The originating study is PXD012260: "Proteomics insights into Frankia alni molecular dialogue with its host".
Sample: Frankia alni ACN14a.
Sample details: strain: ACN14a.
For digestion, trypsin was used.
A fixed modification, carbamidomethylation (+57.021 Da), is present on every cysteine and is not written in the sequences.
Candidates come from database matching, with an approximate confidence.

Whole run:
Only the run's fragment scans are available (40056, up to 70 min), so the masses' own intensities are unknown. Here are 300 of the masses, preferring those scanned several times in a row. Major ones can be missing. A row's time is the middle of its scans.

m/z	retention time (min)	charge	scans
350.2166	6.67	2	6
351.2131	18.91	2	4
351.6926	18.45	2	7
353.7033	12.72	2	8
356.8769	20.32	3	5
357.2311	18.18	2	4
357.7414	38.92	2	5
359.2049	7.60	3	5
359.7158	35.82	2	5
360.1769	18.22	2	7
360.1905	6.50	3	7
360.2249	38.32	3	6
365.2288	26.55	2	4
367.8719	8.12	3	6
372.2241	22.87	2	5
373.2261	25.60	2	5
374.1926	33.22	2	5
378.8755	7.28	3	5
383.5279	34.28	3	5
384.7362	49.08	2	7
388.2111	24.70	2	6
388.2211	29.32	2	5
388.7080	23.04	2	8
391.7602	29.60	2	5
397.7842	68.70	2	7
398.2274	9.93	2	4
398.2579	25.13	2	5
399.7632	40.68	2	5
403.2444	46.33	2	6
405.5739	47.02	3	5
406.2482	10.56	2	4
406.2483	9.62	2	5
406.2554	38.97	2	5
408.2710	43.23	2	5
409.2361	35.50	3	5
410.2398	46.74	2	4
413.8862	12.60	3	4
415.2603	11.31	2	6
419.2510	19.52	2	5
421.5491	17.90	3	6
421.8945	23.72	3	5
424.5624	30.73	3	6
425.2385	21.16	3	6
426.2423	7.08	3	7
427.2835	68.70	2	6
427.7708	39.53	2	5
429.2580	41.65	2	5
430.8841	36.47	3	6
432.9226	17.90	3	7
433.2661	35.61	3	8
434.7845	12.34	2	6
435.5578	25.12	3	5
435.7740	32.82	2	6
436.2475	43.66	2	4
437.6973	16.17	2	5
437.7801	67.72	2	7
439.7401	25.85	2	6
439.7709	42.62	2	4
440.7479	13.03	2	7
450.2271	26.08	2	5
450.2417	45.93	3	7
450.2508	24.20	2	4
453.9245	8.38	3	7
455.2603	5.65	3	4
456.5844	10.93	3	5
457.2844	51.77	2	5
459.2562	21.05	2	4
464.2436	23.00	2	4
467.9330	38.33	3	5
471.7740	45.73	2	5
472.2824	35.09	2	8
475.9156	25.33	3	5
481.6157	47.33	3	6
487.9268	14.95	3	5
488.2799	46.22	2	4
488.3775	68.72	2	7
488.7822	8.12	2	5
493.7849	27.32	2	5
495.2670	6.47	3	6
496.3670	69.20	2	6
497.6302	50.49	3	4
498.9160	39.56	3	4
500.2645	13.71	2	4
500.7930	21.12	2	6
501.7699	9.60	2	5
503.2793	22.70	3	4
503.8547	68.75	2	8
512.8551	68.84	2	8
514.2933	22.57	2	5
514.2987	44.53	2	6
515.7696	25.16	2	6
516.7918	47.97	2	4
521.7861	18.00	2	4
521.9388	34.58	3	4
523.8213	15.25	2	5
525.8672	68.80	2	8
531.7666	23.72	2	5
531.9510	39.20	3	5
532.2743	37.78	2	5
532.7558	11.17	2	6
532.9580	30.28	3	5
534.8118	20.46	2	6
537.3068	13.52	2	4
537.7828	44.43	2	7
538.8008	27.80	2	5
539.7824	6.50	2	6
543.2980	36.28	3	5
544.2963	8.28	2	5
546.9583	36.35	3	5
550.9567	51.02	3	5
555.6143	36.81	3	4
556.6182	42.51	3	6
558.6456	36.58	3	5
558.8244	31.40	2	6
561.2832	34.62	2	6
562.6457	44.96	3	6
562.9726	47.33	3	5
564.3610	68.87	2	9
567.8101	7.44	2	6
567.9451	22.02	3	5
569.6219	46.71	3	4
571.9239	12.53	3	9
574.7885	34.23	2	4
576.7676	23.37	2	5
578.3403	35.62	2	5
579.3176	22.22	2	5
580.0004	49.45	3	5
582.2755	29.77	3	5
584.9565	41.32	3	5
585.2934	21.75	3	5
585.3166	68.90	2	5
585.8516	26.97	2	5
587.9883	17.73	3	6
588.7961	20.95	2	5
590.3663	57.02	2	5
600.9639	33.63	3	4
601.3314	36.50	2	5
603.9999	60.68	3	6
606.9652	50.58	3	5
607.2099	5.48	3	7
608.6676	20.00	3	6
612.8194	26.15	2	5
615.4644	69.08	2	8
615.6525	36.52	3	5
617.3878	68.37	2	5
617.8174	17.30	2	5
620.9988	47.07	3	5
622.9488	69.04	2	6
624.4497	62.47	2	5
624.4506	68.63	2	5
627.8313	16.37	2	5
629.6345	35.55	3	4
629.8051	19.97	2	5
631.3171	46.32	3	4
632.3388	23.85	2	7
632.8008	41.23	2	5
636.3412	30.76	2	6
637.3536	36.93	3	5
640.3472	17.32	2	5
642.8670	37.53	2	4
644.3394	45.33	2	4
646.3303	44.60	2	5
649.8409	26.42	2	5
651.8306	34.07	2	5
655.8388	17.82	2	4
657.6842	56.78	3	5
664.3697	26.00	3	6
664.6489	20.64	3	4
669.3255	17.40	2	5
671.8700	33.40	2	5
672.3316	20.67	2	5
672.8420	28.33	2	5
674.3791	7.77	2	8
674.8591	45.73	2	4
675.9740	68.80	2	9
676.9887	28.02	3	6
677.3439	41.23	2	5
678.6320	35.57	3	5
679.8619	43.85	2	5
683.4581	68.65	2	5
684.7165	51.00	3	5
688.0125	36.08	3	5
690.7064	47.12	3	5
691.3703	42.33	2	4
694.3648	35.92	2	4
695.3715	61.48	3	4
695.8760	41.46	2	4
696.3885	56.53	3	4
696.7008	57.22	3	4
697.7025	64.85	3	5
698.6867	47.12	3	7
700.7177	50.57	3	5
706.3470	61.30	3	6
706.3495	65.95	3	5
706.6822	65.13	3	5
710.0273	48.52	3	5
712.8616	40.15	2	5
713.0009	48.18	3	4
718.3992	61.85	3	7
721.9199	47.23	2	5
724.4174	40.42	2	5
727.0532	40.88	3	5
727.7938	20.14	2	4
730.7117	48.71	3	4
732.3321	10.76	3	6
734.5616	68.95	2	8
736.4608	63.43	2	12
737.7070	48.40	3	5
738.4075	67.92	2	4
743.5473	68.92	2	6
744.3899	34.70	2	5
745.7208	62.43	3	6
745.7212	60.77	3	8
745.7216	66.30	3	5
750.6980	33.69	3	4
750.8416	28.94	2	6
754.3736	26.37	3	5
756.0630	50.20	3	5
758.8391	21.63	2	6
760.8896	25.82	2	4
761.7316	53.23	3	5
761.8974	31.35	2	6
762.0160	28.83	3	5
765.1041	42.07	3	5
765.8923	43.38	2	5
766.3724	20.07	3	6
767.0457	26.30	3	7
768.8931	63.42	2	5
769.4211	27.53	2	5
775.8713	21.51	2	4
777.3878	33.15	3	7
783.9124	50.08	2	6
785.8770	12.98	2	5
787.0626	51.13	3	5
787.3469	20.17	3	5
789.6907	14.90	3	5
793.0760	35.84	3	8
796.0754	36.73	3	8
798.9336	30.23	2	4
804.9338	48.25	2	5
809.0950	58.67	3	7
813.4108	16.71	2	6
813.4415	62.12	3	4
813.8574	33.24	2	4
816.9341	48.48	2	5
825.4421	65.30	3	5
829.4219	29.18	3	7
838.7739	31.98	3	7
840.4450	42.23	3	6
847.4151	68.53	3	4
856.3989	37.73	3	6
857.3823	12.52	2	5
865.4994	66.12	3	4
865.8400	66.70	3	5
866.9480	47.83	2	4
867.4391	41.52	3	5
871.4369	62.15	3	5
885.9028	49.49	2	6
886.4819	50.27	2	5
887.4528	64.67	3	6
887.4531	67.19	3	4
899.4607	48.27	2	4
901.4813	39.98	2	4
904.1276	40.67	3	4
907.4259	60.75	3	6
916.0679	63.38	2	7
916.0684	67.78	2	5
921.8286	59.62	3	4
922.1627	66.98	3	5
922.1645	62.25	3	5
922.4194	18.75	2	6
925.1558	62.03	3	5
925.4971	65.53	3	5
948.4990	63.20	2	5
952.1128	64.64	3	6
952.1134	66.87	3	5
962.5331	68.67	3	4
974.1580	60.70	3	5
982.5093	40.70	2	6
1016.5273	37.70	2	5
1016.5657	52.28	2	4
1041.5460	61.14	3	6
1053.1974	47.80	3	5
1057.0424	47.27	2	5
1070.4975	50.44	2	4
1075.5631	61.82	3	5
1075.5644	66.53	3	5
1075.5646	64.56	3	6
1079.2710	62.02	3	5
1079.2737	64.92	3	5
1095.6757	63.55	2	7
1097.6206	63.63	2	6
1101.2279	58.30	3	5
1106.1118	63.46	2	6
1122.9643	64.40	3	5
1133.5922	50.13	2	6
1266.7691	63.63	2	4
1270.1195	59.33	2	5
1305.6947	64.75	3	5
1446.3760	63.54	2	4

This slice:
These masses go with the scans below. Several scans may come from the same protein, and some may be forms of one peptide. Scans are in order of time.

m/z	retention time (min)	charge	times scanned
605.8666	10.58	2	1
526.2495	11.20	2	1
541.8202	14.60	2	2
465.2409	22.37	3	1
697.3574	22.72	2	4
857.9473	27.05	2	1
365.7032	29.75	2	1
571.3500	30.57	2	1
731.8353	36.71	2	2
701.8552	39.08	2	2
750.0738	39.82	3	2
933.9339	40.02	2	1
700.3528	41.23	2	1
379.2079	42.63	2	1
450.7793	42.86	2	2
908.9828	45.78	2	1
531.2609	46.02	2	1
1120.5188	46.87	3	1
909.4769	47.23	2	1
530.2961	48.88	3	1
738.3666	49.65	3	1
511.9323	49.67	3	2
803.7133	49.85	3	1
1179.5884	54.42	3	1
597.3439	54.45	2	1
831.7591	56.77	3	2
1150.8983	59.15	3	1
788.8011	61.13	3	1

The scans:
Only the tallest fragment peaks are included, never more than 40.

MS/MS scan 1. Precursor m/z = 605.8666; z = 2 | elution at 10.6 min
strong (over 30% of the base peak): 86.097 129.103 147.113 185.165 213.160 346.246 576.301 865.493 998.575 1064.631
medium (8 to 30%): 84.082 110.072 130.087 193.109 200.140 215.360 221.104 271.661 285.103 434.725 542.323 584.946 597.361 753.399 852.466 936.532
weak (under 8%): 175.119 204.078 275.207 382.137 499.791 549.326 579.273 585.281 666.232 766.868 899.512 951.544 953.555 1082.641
Best candidate: IVVNRPADAKK (99%)
From: Alpha/beta hydrolase domain-containing protein (FRAAL0319, Q0RTV3)
Fragment annotation: {"Imm-K-NH3": 84.082, "Imm-L/I": 86.097, "y(1)-H2O": 129.103, "y(1)-NH3": 130.087, "y(1)": 147.113, "a(2)": 185.165, "internal AK": 200.140, "b(2)": 213.160, "y(2)": 275.207, "y(3)": 346.246, "y(9)²⁺": 499.791, "y(10)²⁺": 549.326, "prec-NH3²⁺": 597.361, "b(8)": 865.493, "y(8)": 899.512, "b(9)": 936.532, "y(9)": 998.575, "b(10)": 1064.631}

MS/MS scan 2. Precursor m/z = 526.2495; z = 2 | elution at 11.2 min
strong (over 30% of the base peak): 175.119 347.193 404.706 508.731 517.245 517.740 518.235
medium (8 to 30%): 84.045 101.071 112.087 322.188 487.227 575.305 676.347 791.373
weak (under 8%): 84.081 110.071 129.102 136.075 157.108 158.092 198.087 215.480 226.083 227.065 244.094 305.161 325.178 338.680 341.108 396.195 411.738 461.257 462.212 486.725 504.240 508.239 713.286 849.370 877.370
Best candidate: QDDTNRFR (99%)
From: Alpha/beta hydrolase domain-containing protein (FRAAL0319, Q0RTV3)
Fragment annotation: {"Imm-Q-NH3": 84.045, "a(1)": 101.071, "Imm-R-NH3": 112.087, "y(1)-H2O": 157.108, "y(1)-NH3": 158.092, "y(1)": 175.119, "b(2)-H2O": 226.083, "b(2)-NH3": 227.065, "b(2)": 244.094, "y(2)-NH3": 305.161, "y(2)": 322.188, "y(5)-NH3²⁺": 338.680, "b(3)-H2O": 341.108, "y(5)²⁺": 347.193, "y(6)-NH3²⁺": 396.195, "y(6)²⁺": 404.706, "y(3)-NH3": 461.257, "internal DTNR": 487.227, "prec-H2O²⁺": 517.245, "prec-NH3²⁺": 517.740, "y(4)-NH3": 575.305, "y(5)-NH3": 676.347, "b(6)-NH3": 713.286, "y(6)-NH3": 791.373, "b(7)": 877.370}

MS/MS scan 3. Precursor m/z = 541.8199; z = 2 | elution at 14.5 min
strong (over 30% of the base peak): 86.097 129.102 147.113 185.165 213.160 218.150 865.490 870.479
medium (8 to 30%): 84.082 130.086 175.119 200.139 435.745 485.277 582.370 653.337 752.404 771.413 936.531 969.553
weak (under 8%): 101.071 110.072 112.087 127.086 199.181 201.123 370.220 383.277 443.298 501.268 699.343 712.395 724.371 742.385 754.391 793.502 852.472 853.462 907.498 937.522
Relative to scan 1, this peptide measures about 128.09 Da lighter. Recurring here: scan 1's b(2), b(8), b(9) and y(1). Shifted by that mass, divided by the ion's charge: that scan's y(3) to 218.150 (y(2) here), y(8) to 771.413 (y(7) here), y(9) to 870.479 (y(8) here), y(9)²⁺ to 435.745 (y(8)²⁺ here), y(10)²⁺ to 485.277 (y(9)²⁺ here).
Best candidate: IVVNRPADAK (99%)
From: Alpha/beta hydrolase domain-containing protein (FRAAL0319, Q0RTV3)
Fragment annotation: {"Imm-K-NH3": 84.082, "Imm-L/I": 86.097, "Imm-R-NH3": 112.087, "y(1)-H2O": 129.102, "y(1)-NH3": 130.086, "y(1)": 147.113, "a(2)": 185.165, "y(2)-H2O": 200.139, "y(2)-NH3": 201.123, "b(2)": 213.160, "y(2)": 218.150, "internal VNR": 370.220, "y(8)²⁺": 435.745, "y(9)²⁺": 485.277, "y(5)": 501.268, "b(5)": 582.370, "y(7)-NH3": 754.391, "y(7)": 771.413, "y(8)-H2O": 852.472, "b(8)": 865.490, "y(8)": 870.479, "b(9)": 936.531, "y(9)": 969.553}

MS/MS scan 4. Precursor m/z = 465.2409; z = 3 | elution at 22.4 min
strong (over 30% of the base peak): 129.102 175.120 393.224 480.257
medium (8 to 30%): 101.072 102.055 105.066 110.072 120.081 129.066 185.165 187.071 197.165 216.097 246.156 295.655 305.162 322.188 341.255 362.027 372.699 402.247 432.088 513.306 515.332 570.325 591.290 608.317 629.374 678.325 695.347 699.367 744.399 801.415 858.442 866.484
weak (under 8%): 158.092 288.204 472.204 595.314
Best candidate: KVLGDGESQSAFR (99%)
From: Alpha/beta hydrolase domain-containing protein (FRAAL0319, Q0RTV3)
Fragment annotation: {"Imm-Q": 101.072, "Imm-E": 102.055, "Imm-F": 120.081, "y(1)-NH3": 158.092, "y(1)": 175.120, "internal GE": 187.071, "internal SQ": 216.097, "y(5)-H2O²⁺": 295.655, "y(2)-NH3": 305.162, "y(2)": 322.188, "b(3)": 341.255, "y(3)": 393.224, "y(4)": 480.257, "b(5)": 513.306, "b(6)": 570.325, "y(5)-NH3": 591.290, "y(5)": 608.317, "y(6)-NH3": 678.325, "y(6)": 695.347, "b(7)": 699.367}

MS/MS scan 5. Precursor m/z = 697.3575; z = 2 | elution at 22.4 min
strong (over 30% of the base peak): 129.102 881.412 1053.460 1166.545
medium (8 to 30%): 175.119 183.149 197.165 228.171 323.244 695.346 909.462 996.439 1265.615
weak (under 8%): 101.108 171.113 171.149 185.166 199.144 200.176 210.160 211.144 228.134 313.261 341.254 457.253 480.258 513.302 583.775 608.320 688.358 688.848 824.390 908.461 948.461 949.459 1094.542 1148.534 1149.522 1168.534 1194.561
The same neutral mass as scan 4, at another charge and at about the same time. The peaks in common include that scan's b(3), b(5), y(1), y(4), y(5) and y(6).
Best candidate: KVLGDGESQSAFR (99%)
From: Alpha/beta hydrolase domain-containing protein (FRAAL0319, Q0RTV3)
Fragment annotation: {"a(1)": 101.108, "internal LG": 171.113, "y(1)": 175.119, "a(2)": 200.176, "b(2)-H2O": 210.160, "b(2)-NH3": 211.144, "b(2)": 228.171, "a(3)": 313.261, "b(3)-H2O": 323.244, "b(3)": 341.254, "y(4)": 480.258, "b(5)": 513.302, "y(11)²⁺": 583.775, "y(5)": 608.320, "prec-H2O²⁺": 688.358, "prec-NH3²⁺": 688.848, "y(6)": 695.346, "y(7)": 824.390, "y(8)": 881.412, "y(9)": 996.439, "y(10)": 1053.460, "y(11)-H2O": 1148.534, "y(11)-NH3": 1149.522, "y(11)": 1166.545, "y(12)": 1265.615}

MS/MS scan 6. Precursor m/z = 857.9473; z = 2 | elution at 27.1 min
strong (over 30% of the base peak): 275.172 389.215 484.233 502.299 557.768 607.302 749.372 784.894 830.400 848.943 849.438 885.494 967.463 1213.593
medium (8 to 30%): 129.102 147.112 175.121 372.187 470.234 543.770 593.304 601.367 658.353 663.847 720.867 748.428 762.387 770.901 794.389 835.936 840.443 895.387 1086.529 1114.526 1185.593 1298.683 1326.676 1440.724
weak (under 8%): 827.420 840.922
Best candidate: TTAIRDGDHFVLNGAK (99%)
From: Acyl-CoA dehydrogenase, long-chain specific (LCAD) (FRAAL2362, Q0RN78)
Fragment annotation: {"y(1)-H2O": 129.102, "y(1)": 147.112, "y(3)": 275.172, "y(4)-NH3": 372.187, "y(4)": 389.215, "b(9)²⁺": 484.233, "y(5)": 502.299, "b(10)²⁺": 557.768, "y(6)": 601.367, "b(11)²⁺": 607.302, "b(6)": 658.353, "b(12)²⁺": 663.847, "b(13)²⁺": 720.867, "y(7)": 748.428, "b(14)²⁺": 749.372, "b(15)²⁺": 784.894, "b(8)": 830.400, "prec-H2O²⁺": 848.943, "prec-NH3²⁺": 849.438, "y(8)": 885.494, "b(9)": 967.463, "a(10)": 1086.529, "b(10)": 1114.526, "b(11)": 1213.593, "a(12)": 1298.683, "b(12)": 1326.676, "b(13)": 1440.724}

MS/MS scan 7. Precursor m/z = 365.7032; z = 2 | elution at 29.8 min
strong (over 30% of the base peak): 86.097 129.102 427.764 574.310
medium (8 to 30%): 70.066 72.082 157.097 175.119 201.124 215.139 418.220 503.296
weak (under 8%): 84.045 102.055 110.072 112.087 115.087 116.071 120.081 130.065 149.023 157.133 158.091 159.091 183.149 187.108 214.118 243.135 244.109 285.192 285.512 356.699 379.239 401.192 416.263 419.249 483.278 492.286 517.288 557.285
Best candidate: GVGVGWR (98%)
From: Methyltransferase (FRAAL3697, Q0RJH2)
Fragment annotation: {"Imm-V": 72.082, "Imm-R-NH3": 112.087, "a(2)": 129.102, "b(2)": 157.097, "y(1)-NH3": 158.091, "Imm-W": 159.091, "y(1)": 175.119, "b(3)": 214.118, "internal GW": 244.109, "prec-H2O²⁺": 356.699, "y(3)-NH3": 401.192, "y(3)": 418.220, "y(4)": 517.288, "y(5)-NH3": 557.285, "y(5)": 574.310}

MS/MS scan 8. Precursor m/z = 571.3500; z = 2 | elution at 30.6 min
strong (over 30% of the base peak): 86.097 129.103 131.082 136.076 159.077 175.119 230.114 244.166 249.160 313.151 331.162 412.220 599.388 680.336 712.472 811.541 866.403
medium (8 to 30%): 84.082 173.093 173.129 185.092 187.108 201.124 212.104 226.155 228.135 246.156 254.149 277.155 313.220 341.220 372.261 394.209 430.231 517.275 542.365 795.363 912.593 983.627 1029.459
Best candidate: SAATVLGGLKPK (99%)
From: Alpha/beta hydrolase domain-containing protein (FRAAL0319, Q0RTV3)
Fragment annotation: {"Imm-K-NH3": 84.082, "Imm-L/I": 86.097, "y(1)-H2O": 129.103, "a(2)": 131.082, "b(2)": 159.077, "internal AT": 173.093, "internal TV-CO": 173.129, "internal TV": 201.124, "b(3)-H2O": 212.104, "y(2)-H2O": 226.155, "internal LGG": 228.135, "b(3)": 230.114, "y(2)": 244.166, "b(4)-H2O": 313.151, "b(4)": 331.162, "internal LGGL": 341.220, "y(3)": 372.261, "b(5)-H2O": 412.220, "b(5)": 430.231, "y(5)": 542.365, "y(6)": 599.388, "y(7)": 712.472, "y(8)": 811.541, "y(9)": 912.593, "y(10)": 983.627}
Apparently also in the isolation window: LYADYAAEAR [z=2] - y(1) 175.119, y(2) 246.156, b(2) 277.155, y(5) 517.275, y(6) 680.336, y(7) 795.363, y(8) 866.403, y(9) 1029.459

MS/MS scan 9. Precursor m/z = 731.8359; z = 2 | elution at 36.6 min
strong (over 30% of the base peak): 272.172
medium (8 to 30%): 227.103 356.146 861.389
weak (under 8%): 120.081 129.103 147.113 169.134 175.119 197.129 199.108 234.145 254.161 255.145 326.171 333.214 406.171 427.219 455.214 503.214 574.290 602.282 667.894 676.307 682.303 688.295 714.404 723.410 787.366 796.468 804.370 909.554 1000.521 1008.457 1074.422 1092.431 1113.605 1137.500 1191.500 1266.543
Best candidate: VPEEFGGAGMTDPR (99%)
From: Acyl-CoA dehydrogenase, long-chain specific (LCAD) (FRAAL2362, Q0RN78)
Fragment annotation: {"Imm-F": 120.081, "a(2)": 169.134, "y(1)": 175.119, "b(2)": 197.129, "internal PE-CO": 199.108, "internal PE": 227.103, "y(2)-H2O": 254.161, "y(2)-NH3": 255.145, "y(2)": 272.172, "b(3)": 326.171, "internal PEE": 356.146, "a(4)": 427.219, "b(4)": 455.214, "internal PEEF": 503.214, "a(5)": 574.290, "b(5)": 602.282, "y(6)": 676.307, "y(13)²⁺": 682.303, "b(8)": 787.366, "y(8)": 804.370, "y(9)": 861.389, "y(10)": 1008.457, "y(11)": 1137.500, "b(12)": 1191.500, "y(12)": 1266.543}

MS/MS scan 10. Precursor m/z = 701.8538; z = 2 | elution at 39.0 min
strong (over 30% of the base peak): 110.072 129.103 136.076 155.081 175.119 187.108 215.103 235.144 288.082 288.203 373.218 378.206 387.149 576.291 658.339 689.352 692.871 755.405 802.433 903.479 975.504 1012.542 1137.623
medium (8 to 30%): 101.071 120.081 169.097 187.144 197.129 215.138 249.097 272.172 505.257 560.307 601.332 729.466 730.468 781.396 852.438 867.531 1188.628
Best candidate: VDGDLTIEEAAAAK (90%)
From: Acyl-CoA dehydrogenase, long-chain specific (LCAD) (FRAAL2362, Q0RN78)
Fragment annotation: {"y(1)-H2O": 129.103, "a(2)": 187.108, "b(2)": 215.103, "internal DGD": 288.082, "b(4)": 387.149, "y(6)": 560.307, "y(7)": 689.352, "y(8)": 802.433, "y(9)": 903.479, "y(12)": 1188.628}

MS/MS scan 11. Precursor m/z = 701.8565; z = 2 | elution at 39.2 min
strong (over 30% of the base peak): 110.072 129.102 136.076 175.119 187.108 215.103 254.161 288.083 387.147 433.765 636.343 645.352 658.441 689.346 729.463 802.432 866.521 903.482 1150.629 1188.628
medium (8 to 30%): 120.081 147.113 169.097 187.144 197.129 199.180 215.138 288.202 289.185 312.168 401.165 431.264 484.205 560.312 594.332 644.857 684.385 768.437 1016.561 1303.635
Same precursor as scan 10 and at about the same time. Shared peaks include that scan's b(2), b(4), y(6), y(7), y(8), y(9) and y(12).
Best candidate: VDGDLTIEEAAAAK (99%)
From: Acyl-CoA dehydrogenase, long-chain specific (LCAD) (FRAAL2362, Q0RN78)
Fragment annotation: {"y(1)-H2O": 129.102, "y(1)": 147.113, "a(2)": 187.108, "b(2)": 215.103, "internal DGD": 288.083, "y(3)": 289.185, "b(4)": 387.147, "internal DGDL": 401.165, "y(5)": 431.264, "y(6)": 560.312, "y(7)": 689.346, "y(8)": 802.432, "y(9)": 903.482, "y(10)": 1016.561, "y(12)": 1188.628, "y(13)": 1303.635}

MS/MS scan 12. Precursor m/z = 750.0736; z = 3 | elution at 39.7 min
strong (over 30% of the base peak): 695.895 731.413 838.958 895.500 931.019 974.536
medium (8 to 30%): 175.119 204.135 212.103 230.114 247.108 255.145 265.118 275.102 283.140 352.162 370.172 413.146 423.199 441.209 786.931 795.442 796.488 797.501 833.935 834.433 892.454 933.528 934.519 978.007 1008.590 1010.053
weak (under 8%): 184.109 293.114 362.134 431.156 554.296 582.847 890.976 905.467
Best candidate: AGTASALSQAPERPDIAAPAVVR (99%)
From: Alpha/beta hydrolase domain-containing protein (FRAAL0319, Q0RTV3)
Fragment annotation: {"y(1)": 175.119, "b(3)-H2O": 212.103, "b(3)": 230.114, "b(4)-H2O": 283.140, "b(5)-H2O": 370.172, "b(6)-H2O": 441.209, "b(7)-H2O": 554.296, "y(11)²⁺": 582.847, "y(13)²⁺": 695.895, "y(14)²⁺": 731.413, "y(15)-NH3²⁺": 786.931, "y(15)²⁺": 795.442, "y(16)²⁺": 838.958, "y(17)²⁺": 895.500, "y(18)²⁺": 931.019, "y(19)²⁺": 974.536, "y(10)": 1008.590, "y(20)²⁺": 1010.053}

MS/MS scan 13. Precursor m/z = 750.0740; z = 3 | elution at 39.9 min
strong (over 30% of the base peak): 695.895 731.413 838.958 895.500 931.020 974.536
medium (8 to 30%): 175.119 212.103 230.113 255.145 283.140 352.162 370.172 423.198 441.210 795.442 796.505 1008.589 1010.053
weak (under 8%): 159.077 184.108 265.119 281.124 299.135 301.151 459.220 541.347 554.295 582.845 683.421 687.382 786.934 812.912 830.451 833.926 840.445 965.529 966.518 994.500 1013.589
The same precursor as scan 12 and at about the same time. Shared peaks include that scan's y(13)²⁺, y(14)²⁺, y(15)²⁺, y(16)²⁺, y(17)²⁺, y(18)²⁺, y(19)²⁺ and y(20)²⁺.
Best candidate: AGTASALSQAPERPDIAAPAVVR (99%)
From: Alpha/beta hydrolase domain-containing protein (FRAAL0319, Q0RTV3)
Fragment annotation: {"internal GT": 159.077, "y(1)": 175.119, "b(3)-H2O": 212.103, "b(3)": 230.113, "b(4)-H2O": 283.140, "b(4)": 301.151, "b(5)-H2O": 370.172, "b(6)-H2O": 441.210, "b(6)": 459.220, "y(5)": 541.347, "b(7)-H2O": 554.295, "y(11)²⁺": 582.845, "y(7)": 683.421, "y(13)-NH3²⁺": 687.382, "y(13)²⁺": 695.895, "y(14)²⁺": 731.413, "y(15)-NH3²⁺": 786.934, "y(15)²⁺": 795.442, "y(8)": 796.505, "y(16)-NH3²⁺": 830.451, "y(16)²⁺": 838.958, "y(17)²⁺": 895.500, "y(18)²⁺": 931.020, "y(19)-H2O²⁺": 965.529, "y(19)²⁺": 974.536, "y(10)": 1008.589, "y(20)²⁺": 1010.053}

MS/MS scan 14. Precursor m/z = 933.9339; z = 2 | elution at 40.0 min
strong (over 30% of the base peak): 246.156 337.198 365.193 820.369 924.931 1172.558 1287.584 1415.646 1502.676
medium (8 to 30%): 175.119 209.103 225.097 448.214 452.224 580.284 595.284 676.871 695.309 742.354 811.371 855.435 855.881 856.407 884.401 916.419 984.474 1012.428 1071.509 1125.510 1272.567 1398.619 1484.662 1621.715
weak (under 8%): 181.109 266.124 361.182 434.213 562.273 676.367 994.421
Best candidate: VGAHSQDTSELFFSDAR (99%)
From: Acyl-CoA dehydrogenase, long-chain specific (LCAD) (FRAAL2362, Q0RN78)
Fragment annotation: {"y(1)": 175.119, "internal AH-CO": 181.109, "internal AH": 209.103, "internal HS": 225.097, "y(2)": 246.156, "internal GAH": 266.124, "a(4)": 337.198, "y(3)": 361.182, "b(4)": 365.193, "b(5)-H2O": 434.213, "y(4)": 448.214, "b(5)": 452.224, "b(6)-H2O": 562.273, "b(6)": 580.284, "y(5)": 595.284, "b(7)": 695.309, "y(6)": 742.354, "b(15)²⁺": 811.371, "y(14)²⁺": 820.369, "y(7)": 855.435, "y(15)²⁺": 855.881, "y(16)²⁺": 884.401, "prec-H2O²⁺": 924.931, "y(8)": 984.474, "b(10)-H2O": 994.421, "b(10)": 1012.428, "y(9)": 1071.509, "b(11)": 1125.510, "y(10)": 1172.558, "y(11)": 1287.584, "y(12)-NH3": 1398.619, "y(12)": 1415.646, "y(13)-H2O": 1484.662, "y(13)": 1502.676, "b(15)": 1621.715}

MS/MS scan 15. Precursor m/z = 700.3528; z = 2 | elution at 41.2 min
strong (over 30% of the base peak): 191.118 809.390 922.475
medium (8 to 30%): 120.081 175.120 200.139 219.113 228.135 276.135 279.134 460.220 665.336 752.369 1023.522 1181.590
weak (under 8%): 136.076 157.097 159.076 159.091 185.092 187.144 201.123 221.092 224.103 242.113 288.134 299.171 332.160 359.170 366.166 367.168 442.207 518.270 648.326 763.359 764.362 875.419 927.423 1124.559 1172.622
Best candidate: AFGTTIGSFQNTR (99%)
From: Acyl-CoA dehydrogenase, long-chain specific (LCAD) (FRAAL2362, Q0RN78)
Fragment annotation: {"Imm-F": 120.081, "internal GT": 159.076, "y(1)": 175.120, "a(2)": 191.118, "b(2)": 219.113, "b(3)": 276.135, "b(4)-H2O": 359.170, "b(5)-H2O": 460.220, "y(4)": 518.270, "y(5)": 665.336, "y(6)": 752.369, "y(7)": 809.390, "y(8)": 922.475, "y(9)": 1023.522, "y(11)": 1181.590}

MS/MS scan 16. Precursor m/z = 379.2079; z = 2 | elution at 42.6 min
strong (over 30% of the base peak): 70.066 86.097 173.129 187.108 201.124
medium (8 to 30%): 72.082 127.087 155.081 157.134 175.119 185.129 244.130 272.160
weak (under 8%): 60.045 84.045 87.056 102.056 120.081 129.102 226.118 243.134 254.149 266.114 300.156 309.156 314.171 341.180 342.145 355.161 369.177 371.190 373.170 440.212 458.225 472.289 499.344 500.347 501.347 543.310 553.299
Best candidate: SLALEGPA (99%)
From: Acyl-CoA dehydrogenase, long-chain specific (LCAD) (FRAAL2362, Q0RN78)
Fragment annotation: {"a(1)": 60.045, "Imm-P": 70.066, "Imm-E-H2O": 84.045, "Imm-L/I": 86.097, "Imm-E": 102.056, "internal GP-CO": 127.087, "internal GP": 155.081, "internal LA-CO": 157.134, "a(2)": 173.129, "internal LA": 185.129, "y(2)": 187.108, "b(2)": 201.124, "y(3)-H2O": 226.118, "internal LE": 243.134, "y(3)": 244.130, "b(3)-H2O": 254.149, "b(3)": 272.160, "internal LEG": 300.156, "internal ALE": 314.171, "y(4)-H2O": 355.161, "internal ALEG": 371.190, "y(4)": 373.170, "b(6)-H2O": 553.299}

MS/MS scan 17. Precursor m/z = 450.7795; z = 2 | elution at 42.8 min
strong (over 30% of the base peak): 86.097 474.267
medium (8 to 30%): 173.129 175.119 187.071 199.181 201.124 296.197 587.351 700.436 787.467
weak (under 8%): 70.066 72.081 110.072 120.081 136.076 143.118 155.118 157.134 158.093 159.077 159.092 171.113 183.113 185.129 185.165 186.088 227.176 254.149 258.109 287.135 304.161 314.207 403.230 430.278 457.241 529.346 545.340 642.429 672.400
Best candidate: LSLIAVER (80%); alternatively LSLLAVER (20%)
The sequence fits with Ile and with Leu.
From: Acyl-CoA dehydrogenase, long-chain specific (LCAD) (FRAAL2362, Q0RN78)
Fragment annotation under the best match: {"Imm-V": 72.081, "Imm-L/I": 86.097, "internal AV-CO": 143.118, "internal IA-CO": 157.134, "y(1)-NH3": 158.093, "internal AV": 171.113, "a(2)": 173.129, "y(1)": 175.119, "b(2)-H2O": 183.113, "internal IA": 185.129, "internal LI-CO": 199.181, "b(2)": 201.124, "internal LI": 227.176, "y(2)-NH3": 287.135, "b(3)-H2O": 296.197, "y(2)": 304.161, "b(3)": 314.207, "y(3)": 403.230, "y(4)-NH3": 457.241, "y(4)": 474.267, "y(5)": 587.351, "y(6)": 700.436, "y(7)": 787.467}

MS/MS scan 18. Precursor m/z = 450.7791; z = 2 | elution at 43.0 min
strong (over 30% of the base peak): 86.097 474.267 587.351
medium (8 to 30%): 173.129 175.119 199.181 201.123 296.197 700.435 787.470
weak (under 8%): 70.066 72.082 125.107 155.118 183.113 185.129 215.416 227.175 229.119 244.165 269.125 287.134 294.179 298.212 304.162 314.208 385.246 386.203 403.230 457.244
Best candidate: LSLIAVER (80%); alternatively LSLLAVER (20%)
The sequence fits with Ile and with Leu.
From: Acyl-CoA dehydrogenase, long-chain specific (LCAD) (FRAAL2362, Q0RN78)
Fragment annotation under the best match: {"Imm-V": 72.082, "Imm-L/I": 86.097, "a(2)": 173.129, "y(1)": 175.119, "b(2)-H2O": 183.113, "internal IA": 185.129, "internal LI-CO": 199.181, "b(2)": 201.123, "internal LI": 227.175, "internal VE": 229.119, "y(2)-NH3": 287.134, "y(5)²⁺": 294.179, "b(3)-H2O": 296.197, "internal LIA": 298.212, "y(2)": 304.162, "b(3)": 314.208, "internal SLIA": 385.246, "y(3)-NH3": 386.203, "y(3)": 403.230, "y(4)-NH3": 457.244, "y(4)": 474.267, "y(5)": 587.351, "y(6)": 700.435, "y(7)": 787.470}

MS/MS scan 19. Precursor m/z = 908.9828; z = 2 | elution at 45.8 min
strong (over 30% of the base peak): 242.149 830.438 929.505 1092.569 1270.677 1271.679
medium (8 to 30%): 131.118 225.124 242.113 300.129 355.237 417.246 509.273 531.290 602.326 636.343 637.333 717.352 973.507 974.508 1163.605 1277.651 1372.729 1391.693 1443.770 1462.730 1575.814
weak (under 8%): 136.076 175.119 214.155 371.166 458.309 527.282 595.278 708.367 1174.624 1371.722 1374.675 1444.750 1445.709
Best candidate: LQIANNAYVLDANGNVK (99%)
From: Alpha/beta hydrolase domain-containing protein (FRAAL0319, Q0RTV3)
Fragment annotation: {"Imm-Y": 136.076, "a(2)": 214.155, "b(2)-NH3": 225.124, "b(2)": 242.149, "internal ANN": 300.129, "b(3)": 355.237, "internal ANNA": 371.166, "y(4)": 417.246, "y(5)": 531.290, "y(6)": 602.326, "b(6)-H2O": 636.343, "b(6)-NH3": 637.333, "b(7)-NH3": 708.367, "y(7)": 717.352, "y(8)": 830.438, "y(9)": 929.505, "y(10)": 1092.569, "y(11)": 1163.605, "y(12)": 1277.651, "y(13)-NH3": 1374.675, "y(13)": 1391.693, "y(14)-NH3": 1445.709, "y(14)": 1462.730, "y(15)": 1575.814}
Apparently also in the isolation window: GTTLATPSLGNTQDVALR [z=2] - y(1) 175.119, y(4) 458.309, y(9) 973.507, y(12) 1270.677, y(13) 1371.722

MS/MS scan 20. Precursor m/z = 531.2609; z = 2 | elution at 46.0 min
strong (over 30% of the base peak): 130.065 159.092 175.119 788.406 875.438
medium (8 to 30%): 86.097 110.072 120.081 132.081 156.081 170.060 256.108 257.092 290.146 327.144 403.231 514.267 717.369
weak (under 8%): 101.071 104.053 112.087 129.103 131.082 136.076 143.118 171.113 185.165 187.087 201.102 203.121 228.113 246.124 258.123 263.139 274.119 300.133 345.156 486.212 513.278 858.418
Best candidate: WSAWQLDR (99%)
From: Aldose-1-epimerase (FRAAL2426, Q0RN20)
Fragment annotation: {"Imm-L/I": 86.097, "Imm-Q": 101.071, "Imm-R-NH3": 112.087, "Imm-W": 159.092, "y(1)": 175.119, "a(2)": 246.124, "b(2)-H2O": 256.108, "internal AW": 258.123, "b(2)": 274.119, "y(2)": 290.146, "b(3)-H2O": 327.144, "b(3)": 345.156, "y(3)": 403.231, "y(4)-H2O": 513.278, "y(4)-NH3": 514.267, "y(5)": 717.369, "y(6)": 788.406, "y(7)-NH3": 858.418, "y(7)": 875.438}

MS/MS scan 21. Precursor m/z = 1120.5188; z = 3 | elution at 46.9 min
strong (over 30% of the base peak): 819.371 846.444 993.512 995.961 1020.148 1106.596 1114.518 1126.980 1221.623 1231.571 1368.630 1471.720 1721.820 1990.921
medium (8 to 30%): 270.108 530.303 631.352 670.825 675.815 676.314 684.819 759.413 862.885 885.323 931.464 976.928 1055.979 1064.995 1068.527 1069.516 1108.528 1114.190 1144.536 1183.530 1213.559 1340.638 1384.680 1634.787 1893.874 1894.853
Best candidate: NADPDRYQALSHPGDSYSYDIFSQTGQAVR at M+1 (99%)
From: Alpha/beta hydrolase domain-containing protein (FRAAL0319, Q0RTV3)
Fragment annotation: {"internal PGD": 270.108, "y(5)": 530.303, "y(6)": 631.352, "b(12)-H2O²⁺": 675.815, "b(12)-H2O²⁺ isotope": 676.314, "b(12)²⁺": 684.819, "y(7)": 759.413, "b(15)²⁺": 819.371, "y(8)": 846.444, "b(16)²⁺": 862.885, "y(9)": 993.512, "y(18)²⁺": 995.961, "y(27)³⁺": 1020.148, "y(19)-NH3²⁺": 1055.979, "y(10)": 1106.596, "prec-H2O³⁺": 1114.190, "prec-NH3³⁺": 1114.518, "b(20)²⁺": 1126.980, "b(10)": 1144.536, "b(21)²⁺": 1183.530, "b(11)-H2O": 1213.559, "y(11)": 1221.623, "b(11)": 1231.571, "a(12)": 1340.638, "b(12)": 1368.630, "y(12)": 1384.680, "y(13)": 1471.720, "y(14)": 1634.787, "y(15)": 1721.820, "y(17)": 1893.874, "y(18)": 1990.921}

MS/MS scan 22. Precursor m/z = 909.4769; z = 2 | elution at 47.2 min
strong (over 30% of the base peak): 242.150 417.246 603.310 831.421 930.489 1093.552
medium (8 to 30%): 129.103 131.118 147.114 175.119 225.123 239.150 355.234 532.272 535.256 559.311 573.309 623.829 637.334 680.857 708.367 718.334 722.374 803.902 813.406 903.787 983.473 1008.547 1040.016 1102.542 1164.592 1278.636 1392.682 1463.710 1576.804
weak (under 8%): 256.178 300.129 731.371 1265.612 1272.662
Compared with scan 19, the neutral mass is about 0.99 Da heavier. The peaks in common include that scan's b(2), b(3) and y(4). Moved by the same mass: scan 19's y(5) to 532.272, y(6) to 603.310, y(7) to 718.334, y(8) to 831.421, y(9) to 930.489.
Best candidate: LQIANNAYVLDAN[Deamidated]GNVK (99%)
From: Alpha/beta hydrolase domain-containing protein (FRAAL0319, Q0RTV3)
Fragment annotation: {"y(1)-H2O": 129.103, "y(1)": 147.114, "b(2)-NH3": 225.123, "b(2)": 242.150, "internal ANN": 300.129, "b(3)": 355.234, "y(4)": 417.246, "y(5)": 532.272, "y(6)": 603.310, "b(6)-NH3": 637.334, "b(7)-NH3": 708.367, "y(7)": 718.334, "y(8)-H2O": 813.406, "y(8)": 831.421, "y(9)": 930.489, "y(10)": 1093.552, "y(11)": 1164.592, "y(12)": 1278.636, "y(13)": 1392.682, "y(14)": 1463.710, "y(15)": 1576.804}

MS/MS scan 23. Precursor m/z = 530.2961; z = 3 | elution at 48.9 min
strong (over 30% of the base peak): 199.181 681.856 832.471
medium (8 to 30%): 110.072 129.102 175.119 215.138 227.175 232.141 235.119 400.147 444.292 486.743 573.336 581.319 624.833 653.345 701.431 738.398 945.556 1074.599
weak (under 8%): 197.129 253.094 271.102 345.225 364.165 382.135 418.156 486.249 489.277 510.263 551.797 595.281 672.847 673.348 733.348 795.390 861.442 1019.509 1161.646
Best candidate: ILGGSSEIMKEVIGR (99%)
From: Acyl-CoA dehydrogenase, long-chain specific (LCAD) (FRAAL2362, Q0RN78)
Fragment annotation: {"y(1)": 175.119, "a(2)": 199.181, "b(2)": 227.175, "y(2)": 232.141, "y(3)": 345.225, "y(4)": 444.292, "y(5)": 573.336, "y(10)²⁺": 581.319, "y(11)²⁺": 624.833, "y(12)²⁺": 653.345, "y(13)-H2O²⁺": 672.847, "y(13)-NH3²⁺": 673.348, "y(13)²⁺": 681.856, "y(6)": 701.431, "y(14)²⁺": 738.398, "y(7)": 832.471, "y(8)": 945.556, "y(9)": 1074.599}

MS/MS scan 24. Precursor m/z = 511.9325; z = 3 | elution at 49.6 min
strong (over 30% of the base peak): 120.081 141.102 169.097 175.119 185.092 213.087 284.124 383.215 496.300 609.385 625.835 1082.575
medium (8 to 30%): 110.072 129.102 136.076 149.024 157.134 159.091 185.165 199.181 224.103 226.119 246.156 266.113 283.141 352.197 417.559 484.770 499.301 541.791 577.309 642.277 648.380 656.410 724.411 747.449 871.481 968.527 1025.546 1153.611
Best candidate: DPAPAGGPFDLIHAR (99%)
From: Methyltransferase (FRAAL3697, Q0RJH2)
Fragment annotation: {"Imm-H": 110.072, "Imm-F": 120.081, "internal PA-CO": 141.102, "internal PA": 169.097, "y(1)": 175.119, "a(2)": 185.092, "b(2)": 213.087, "internal PAG": 226.119, "y(2)": 246.156, "b(3)-H2O": 266.113, "internal PAGG": 283.141, "b(3)": 284.124, "y(3)": 383.215, "y(12)³⁺": 417.559, "y(8)²⁺": 484.770, "y(4)": 496.300, "y(10)²⁺": 541.791, "y(11)²⁺": 577.309, "y(5)": 609.385, "y(12)²⁺": 625.835, "y(6)": 724.411, "y(7)": 871.481, "y(8)": 968.527, "y(9)": 1025.546, "y(10)": 1082.575, "y(11)": 1153.611}

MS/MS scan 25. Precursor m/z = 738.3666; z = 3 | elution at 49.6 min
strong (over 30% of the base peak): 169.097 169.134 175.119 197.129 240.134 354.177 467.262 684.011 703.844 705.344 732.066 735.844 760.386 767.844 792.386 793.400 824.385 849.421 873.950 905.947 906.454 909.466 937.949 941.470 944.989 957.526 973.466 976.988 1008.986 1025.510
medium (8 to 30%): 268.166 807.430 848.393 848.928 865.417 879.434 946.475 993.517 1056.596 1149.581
Best candidate: VPAANLIGEEFRGM[Oxidation]NYLM[Oxidation]R (90%)
From: Acyl-CoA dehydrogenase, long-chain specific (LCAD) (FRAAL2362, Q0RN78)
Fragment annotation: {"a(2)": 169.134, "y(1)": 175.119, "b(2)": 197.129, "internal PAA": 240.134, "b(3)": 268.166, "internal PAAN": 354.177, "internal PAANL": 467.262, "y(18)³⁺": 705.344, "y(12)-CH4SO²⁺": 735.844, "y(12)²⁺": 767.844, "y(13)-CH4SO²⁺": 792.386, "y(13)²⁺": 824.385, "y(15)-CH4SO²⁺": 905.947, "y(15)-CH4SO²⁺ isotope": 906.454, "y(15)²⁺": 937.949, "y(16)-CH4SO²⁺": 941.470, "b(17)²⁺": 946.475, "y(16)²⁺": 973.466, "y(17)-CH4SO²⁺": 976.988, "y(17)²⁺": 1008.986}

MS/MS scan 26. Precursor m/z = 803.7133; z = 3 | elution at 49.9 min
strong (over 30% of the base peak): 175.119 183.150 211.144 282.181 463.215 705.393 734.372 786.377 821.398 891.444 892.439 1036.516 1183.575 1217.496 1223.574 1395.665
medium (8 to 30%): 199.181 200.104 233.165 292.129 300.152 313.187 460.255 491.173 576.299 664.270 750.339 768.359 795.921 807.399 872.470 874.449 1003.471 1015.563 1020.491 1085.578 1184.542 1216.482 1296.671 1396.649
Best candidate: QSEYFLAGSATAYQASGTLGSDGK (90%)
From: Alpha/beta hydrolase domain-containing protein (FRAAL0319, Q0RTV3)
Fragment annotation: {"y(5)": 463.215, "b(4)-NH3": 491.173, "y(6)": 576.299, "y(8)": 734.372, "b(6)-H2O": 750.339, "b(6)": 768.359, "y(9)": 821.398, "y(10)": 892.439, "y(11)-NH3": 1003.471, "y(11)": 1020.491, "y(12)": 1183.575}

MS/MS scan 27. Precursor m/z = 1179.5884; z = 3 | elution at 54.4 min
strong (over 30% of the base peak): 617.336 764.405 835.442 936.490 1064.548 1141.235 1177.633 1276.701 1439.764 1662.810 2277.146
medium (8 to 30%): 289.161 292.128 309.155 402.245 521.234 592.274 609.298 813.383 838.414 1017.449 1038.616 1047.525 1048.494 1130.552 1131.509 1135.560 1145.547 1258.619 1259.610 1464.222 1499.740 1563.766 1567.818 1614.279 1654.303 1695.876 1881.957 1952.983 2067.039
Best candidate: NPPTGAAGFSCAKPINAGEQQYVLQTAFSQLNR at M+1 (99%)
From: Alpha/beta hydrolase domain-containing protein (FRAAL0319, Q0RTV3)
Fragment annotation: {"y(2)": 289.161, "b(3)-NH3": 292.128, "b(3)": 309.155, "y(3)": 402.245, "b(6)-NH3": 521.234, "b(7)-NH3": 592.274, "b(7)": 609.298, "y(5)": 617.336, "y(6)": 764.405, "b(9)": 813.383, "y(7)": 835.442, "y(8)": 936.490, "y(9)-NH3": 1047.525, "y(9)": 1064.548, "y(32)³⁺": 1141.235, "y(10)": 1177.633, "y(11)": 1276.701, "y(12)": 1439.764, "y(26)²⁺": 1464.222, "y(27)²⁺": 1499.740, "y(29)²⁺": 1563.766, "y(13)": 1567.818, "y(30)²⁺": 1614.279, "y(31)-NH3²⁺": 1654.303, "y(31)²⁺": 1662.810, "y(14)": 1695.876, "y(16)": 1881.957, "y(17)": 1952.983, "y(18)": 2067.039, "y(20)": 2277.146}

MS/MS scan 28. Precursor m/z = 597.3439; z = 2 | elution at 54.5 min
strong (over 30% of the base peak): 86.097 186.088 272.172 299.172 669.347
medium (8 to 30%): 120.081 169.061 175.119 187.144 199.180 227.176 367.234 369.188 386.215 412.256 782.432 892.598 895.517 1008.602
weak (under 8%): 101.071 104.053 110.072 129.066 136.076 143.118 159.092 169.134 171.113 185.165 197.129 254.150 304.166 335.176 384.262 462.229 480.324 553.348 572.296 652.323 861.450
Best candidate: GQLLLPWPNR (99%)
From: Aldose-1-epimerase (FRAAL2426, Q0RN20)
Fragment annotation: {"Imm-L/I": 86.097, "Imm-Q": 101.071, "Imm-W": 159.092, "b(2)-NH3": 169.061, "y(1)": 175.119, "b(2)": 186.088, "internal LL-CO": 199.180, "internal LL": 227.176, "b(3)": 299.172, "y(5)²⁺": 335.176, "y(3)-NH3": 369.188, "a(4)": 384.262, "y(3)": 386.215, "b(4)": 412.256, "y(4)": 572.296, "y(5)-NH3": 652.323, "y(5)": 669.347, "y(6)": 782.432, "y(7)": 895.517, "y(8)": 1008.602}

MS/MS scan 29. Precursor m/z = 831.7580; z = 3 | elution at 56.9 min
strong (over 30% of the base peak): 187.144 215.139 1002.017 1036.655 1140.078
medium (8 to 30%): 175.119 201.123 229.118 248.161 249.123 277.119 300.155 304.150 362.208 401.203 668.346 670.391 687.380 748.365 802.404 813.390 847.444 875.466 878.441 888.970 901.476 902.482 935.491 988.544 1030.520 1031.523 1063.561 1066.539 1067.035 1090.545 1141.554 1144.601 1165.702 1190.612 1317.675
Best candidate: TIFEPEHEEFRELVQTFITK (90%)
From: Acyl-CoA dehydrogenase, long-chain specific (LCAD) (FRAAL2362, Q0RN78)
Fragment annotation: {"a(2)": 187.144, "b(2)": 215.139, "y(2)": 248.161, "b(3)": 362.208, "y(14)²⁺": 888.970, "y(16)²⁺": 1002.017, "y(17)²⁺": 1066.539, "y(17)²⁺ isotope": 1067.035, "y(18)²⁺": 1140.078}

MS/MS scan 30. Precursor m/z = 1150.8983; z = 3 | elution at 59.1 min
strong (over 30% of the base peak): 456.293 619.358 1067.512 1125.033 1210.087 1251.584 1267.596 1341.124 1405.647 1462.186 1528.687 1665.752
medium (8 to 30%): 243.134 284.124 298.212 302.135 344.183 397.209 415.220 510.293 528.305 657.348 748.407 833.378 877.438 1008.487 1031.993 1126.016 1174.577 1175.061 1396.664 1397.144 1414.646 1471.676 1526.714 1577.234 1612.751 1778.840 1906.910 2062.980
Best candidate: LLATELEFDAVDAGVQLHGGYGWMEEYPIAR (99%)
From: Acyl-CoA dehydrogenase, long-chain specific (LCAD) (FRAAL2362, Q0RN78)
Fragment annotation: {"internal EL": 243.134, "internal ATE-H2O": 284.124, "b(3)": 298.212, "internal ATE": 302.135, "internal TEL": 344.183, "internal LATE": 415.220, "y(4)": 456.293, "b(5)-H2O": 510.293, "b(5)": 528.305, "y(5)": 619.358, "y(6)": 748.407, "y(14)²⁺": 833.378, "y(7)": 877.438, "y(8)": 1008.487, "y(18)²⁺": 1031.993, "y(19)²⁺": 1067.512, "y(20)²⁺": 1125.033, "y(21)²⁺": 1174.577, "y(22)²⁺": 1210.087, "y(10)": 1251.584, "y(23)²⁺": 1267.596, "y(24)²⁺": 1341.124, "y(25)-NH3²⁺": 1397.144, "y(25)²⁺": 1405.647, "y(11)": 1414.646, "y(26)²⁺": 1462.186, "y(12)": 1471.676, "y(27)²⁺": 1526.714, "y(13)": 1528.687, "y(28)²⁺": 1577.234, "y(29)²⁺": 1612.751, "y(14)": 1665.752, "y(15)": 1778.840, "y(16)": 1906.910, "y(18)": 2062.980}

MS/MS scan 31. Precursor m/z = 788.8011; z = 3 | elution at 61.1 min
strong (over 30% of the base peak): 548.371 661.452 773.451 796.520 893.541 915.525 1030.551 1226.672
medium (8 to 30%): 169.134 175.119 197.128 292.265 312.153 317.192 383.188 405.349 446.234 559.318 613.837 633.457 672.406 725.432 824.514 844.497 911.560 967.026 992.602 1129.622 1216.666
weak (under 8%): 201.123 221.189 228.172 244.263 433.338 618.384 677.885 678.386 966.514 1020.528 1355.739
Best candidate: no reliable match

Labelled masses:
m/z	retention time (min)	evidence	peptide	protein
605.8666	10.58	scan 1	IVVNRPADAKK	Alpha/beta hydrolase domain-containing protein (Q0RTV3)
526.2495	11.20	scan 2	QDDTNRFR	Alpha/beta hydrolase domain-containing protein (Q0RTV3)
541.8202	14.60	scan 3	IVVNRPADAK	Alpha/beta hydrolase domain-containing protein (Q0RTV3)
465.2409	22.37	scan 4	KVLGDGESQSAFR	Alpha/beta hydrolase domain-containing protein (Q0RTV3)
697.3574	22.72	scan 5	KVLGDGESQSAFR	Alpha/beta hydrolase domain-containing protein (Q0RTV3)
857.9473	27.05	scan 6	TTAIRDGDHFVLNGAK	Acyl-CoA dehydrogenase, long-chain specific (LCAD) (Q0RN78)
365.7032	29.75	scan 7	GVGVGWR	Methyltransferase (Q0RJH2)
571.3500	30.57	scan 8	SAATVLGGLKPK	Alpha/beta hydrolase domain-containing protein (Q0RTV3)
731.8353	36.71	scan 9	VPEEFGGAGMTDPR	Acyl-CoA dehydrogenase, long-chain specific (LCAD) (Q0RN78)
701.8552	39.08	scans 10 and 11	VDGDLTIEEAAAAK	Acyl-CoA dehydrogenase, long-chain specific (LCAD) (Q0RN78)
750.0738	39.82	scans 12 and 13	AGTASALSQAPERPDIAAPAVVR	Alpha/beta hydrolase domain-containing protein (Q0RTV3)
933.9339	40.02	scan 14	VGAHSQDTSELFFSDAR	Acyl-CoA dehydrogenase, long-chain specific (LCAD) (Q0RN78)
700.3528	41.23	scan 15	AFGTTIGSFQNTR	Acyl-CoA dehydrogenase, long-chain specific (LCAD) (Q0RN78)
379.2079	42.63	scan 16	SLALEGPA	Acyl-CoA dehydrogenase, long-chain specific (LCAD) (Q0RN78)
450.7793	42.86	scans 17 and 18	LSLIAVER (I or L uncertain)	Acyl-CoA dehydrogenase, long-chain specific (LCAD) (Q0RN78)
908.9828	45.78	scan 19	LQIANNAYVLDANGNVK	Alpha/beta hydrolase domain-containing protein (Q0RTV3)
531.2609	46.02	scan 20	WSAWQLDR	Aldose-1-epimerase (Q0RN20)
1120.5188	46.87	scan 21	NADPDRYQALSHPGDSYSYDIFSQTGQAVR at M+1	Alpha/beta hydrolase domain-containing protein (Q0RTV3)
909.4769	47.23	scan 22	LQIANNAYVLDAN[Deamidated]GNVK	Alpha/beta hydrolase domain-containing protein (Q0RTV3)
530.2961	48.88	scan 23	ILGGSSEIMKEVIGR	Acyl-CoA dehydrogenase, long-chain specific (LCAD) (Q0RN78)
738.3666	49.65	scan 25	VPAANLIGEEFRGM[Oxidation]NYLM[Oxidation]R	Acyl-CoA dehydrogenase, long-chain specific (LCAD) (Q0RN78)
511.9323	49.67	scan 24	DPAPAGGPFDLIHAR	Methyltransferase (Q0RJH2)
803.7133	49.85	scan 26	QSEYFLAGSATAYQASGTLGSDGK	Alpha/beta hydrolase domain-containing protein (Q0RTV3)
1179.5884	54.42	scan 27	NPPTGAAGFSCAKPINAGEQQYVLQTAFSQLNR at M+1	Alpha/beta hydrolase domain-containing protein (Q0RTV3)
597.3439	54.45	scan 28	GQLLLPWPNR	Aldose-1-epimerase (Q0RN20)
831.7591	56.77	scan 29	TIFEPEHEEFRELVQTFITK	Acyl-CoA dehydrogenase, long-chain specific (LCAD) (Q0RN78)
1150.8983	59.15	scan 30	LLATELEFDAVDAGVQLHGGYGWMEEYPIAR	Acyl-CoA dehydrogenase, long-chain specific (LCAD) (Q0RN78)
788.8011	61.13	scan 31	unknown	-

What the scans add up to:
- Scans 1, 2, 3, 4, 5, 8, 12, 13, 19, 21, 22, 26 and 27: 10 peptides of Alpha/beta hydrolase domain-containing protein (FRAAL0319, Q0RTV3). These scans cover residues 80-103, 118-128, 179-208, 210-234, 258-280, 310-317, 354-386 and 400-416 of its 504 residues.
- Scans 6, 9, 10, 11, 14, 15, 16, 17, 18, 23, 25, 29 and 30: 11 peptides of Acyl-CoA dehydrogenase, long-chain specific (LCAD) (FRAAL2362, Q0RN78). These scans cover residues 4-23, 56-69, 140-155, 182-189, 203-238, 271-283, 308-352 and 362-384 of its 384 residues.
- Scans 7 and 24: 2 peptides of Methyltransferase (FRAAL3697, Q0RJH2). These scans cover residues 46-52 and 105-119 of its 269 residues.
- Scans 20 and 28: 2 peptides of Aldose-1-epimerase (FRAAL2426, Q0RN20). These scans cover residues 54-63 and 95-102 of its 311 residues.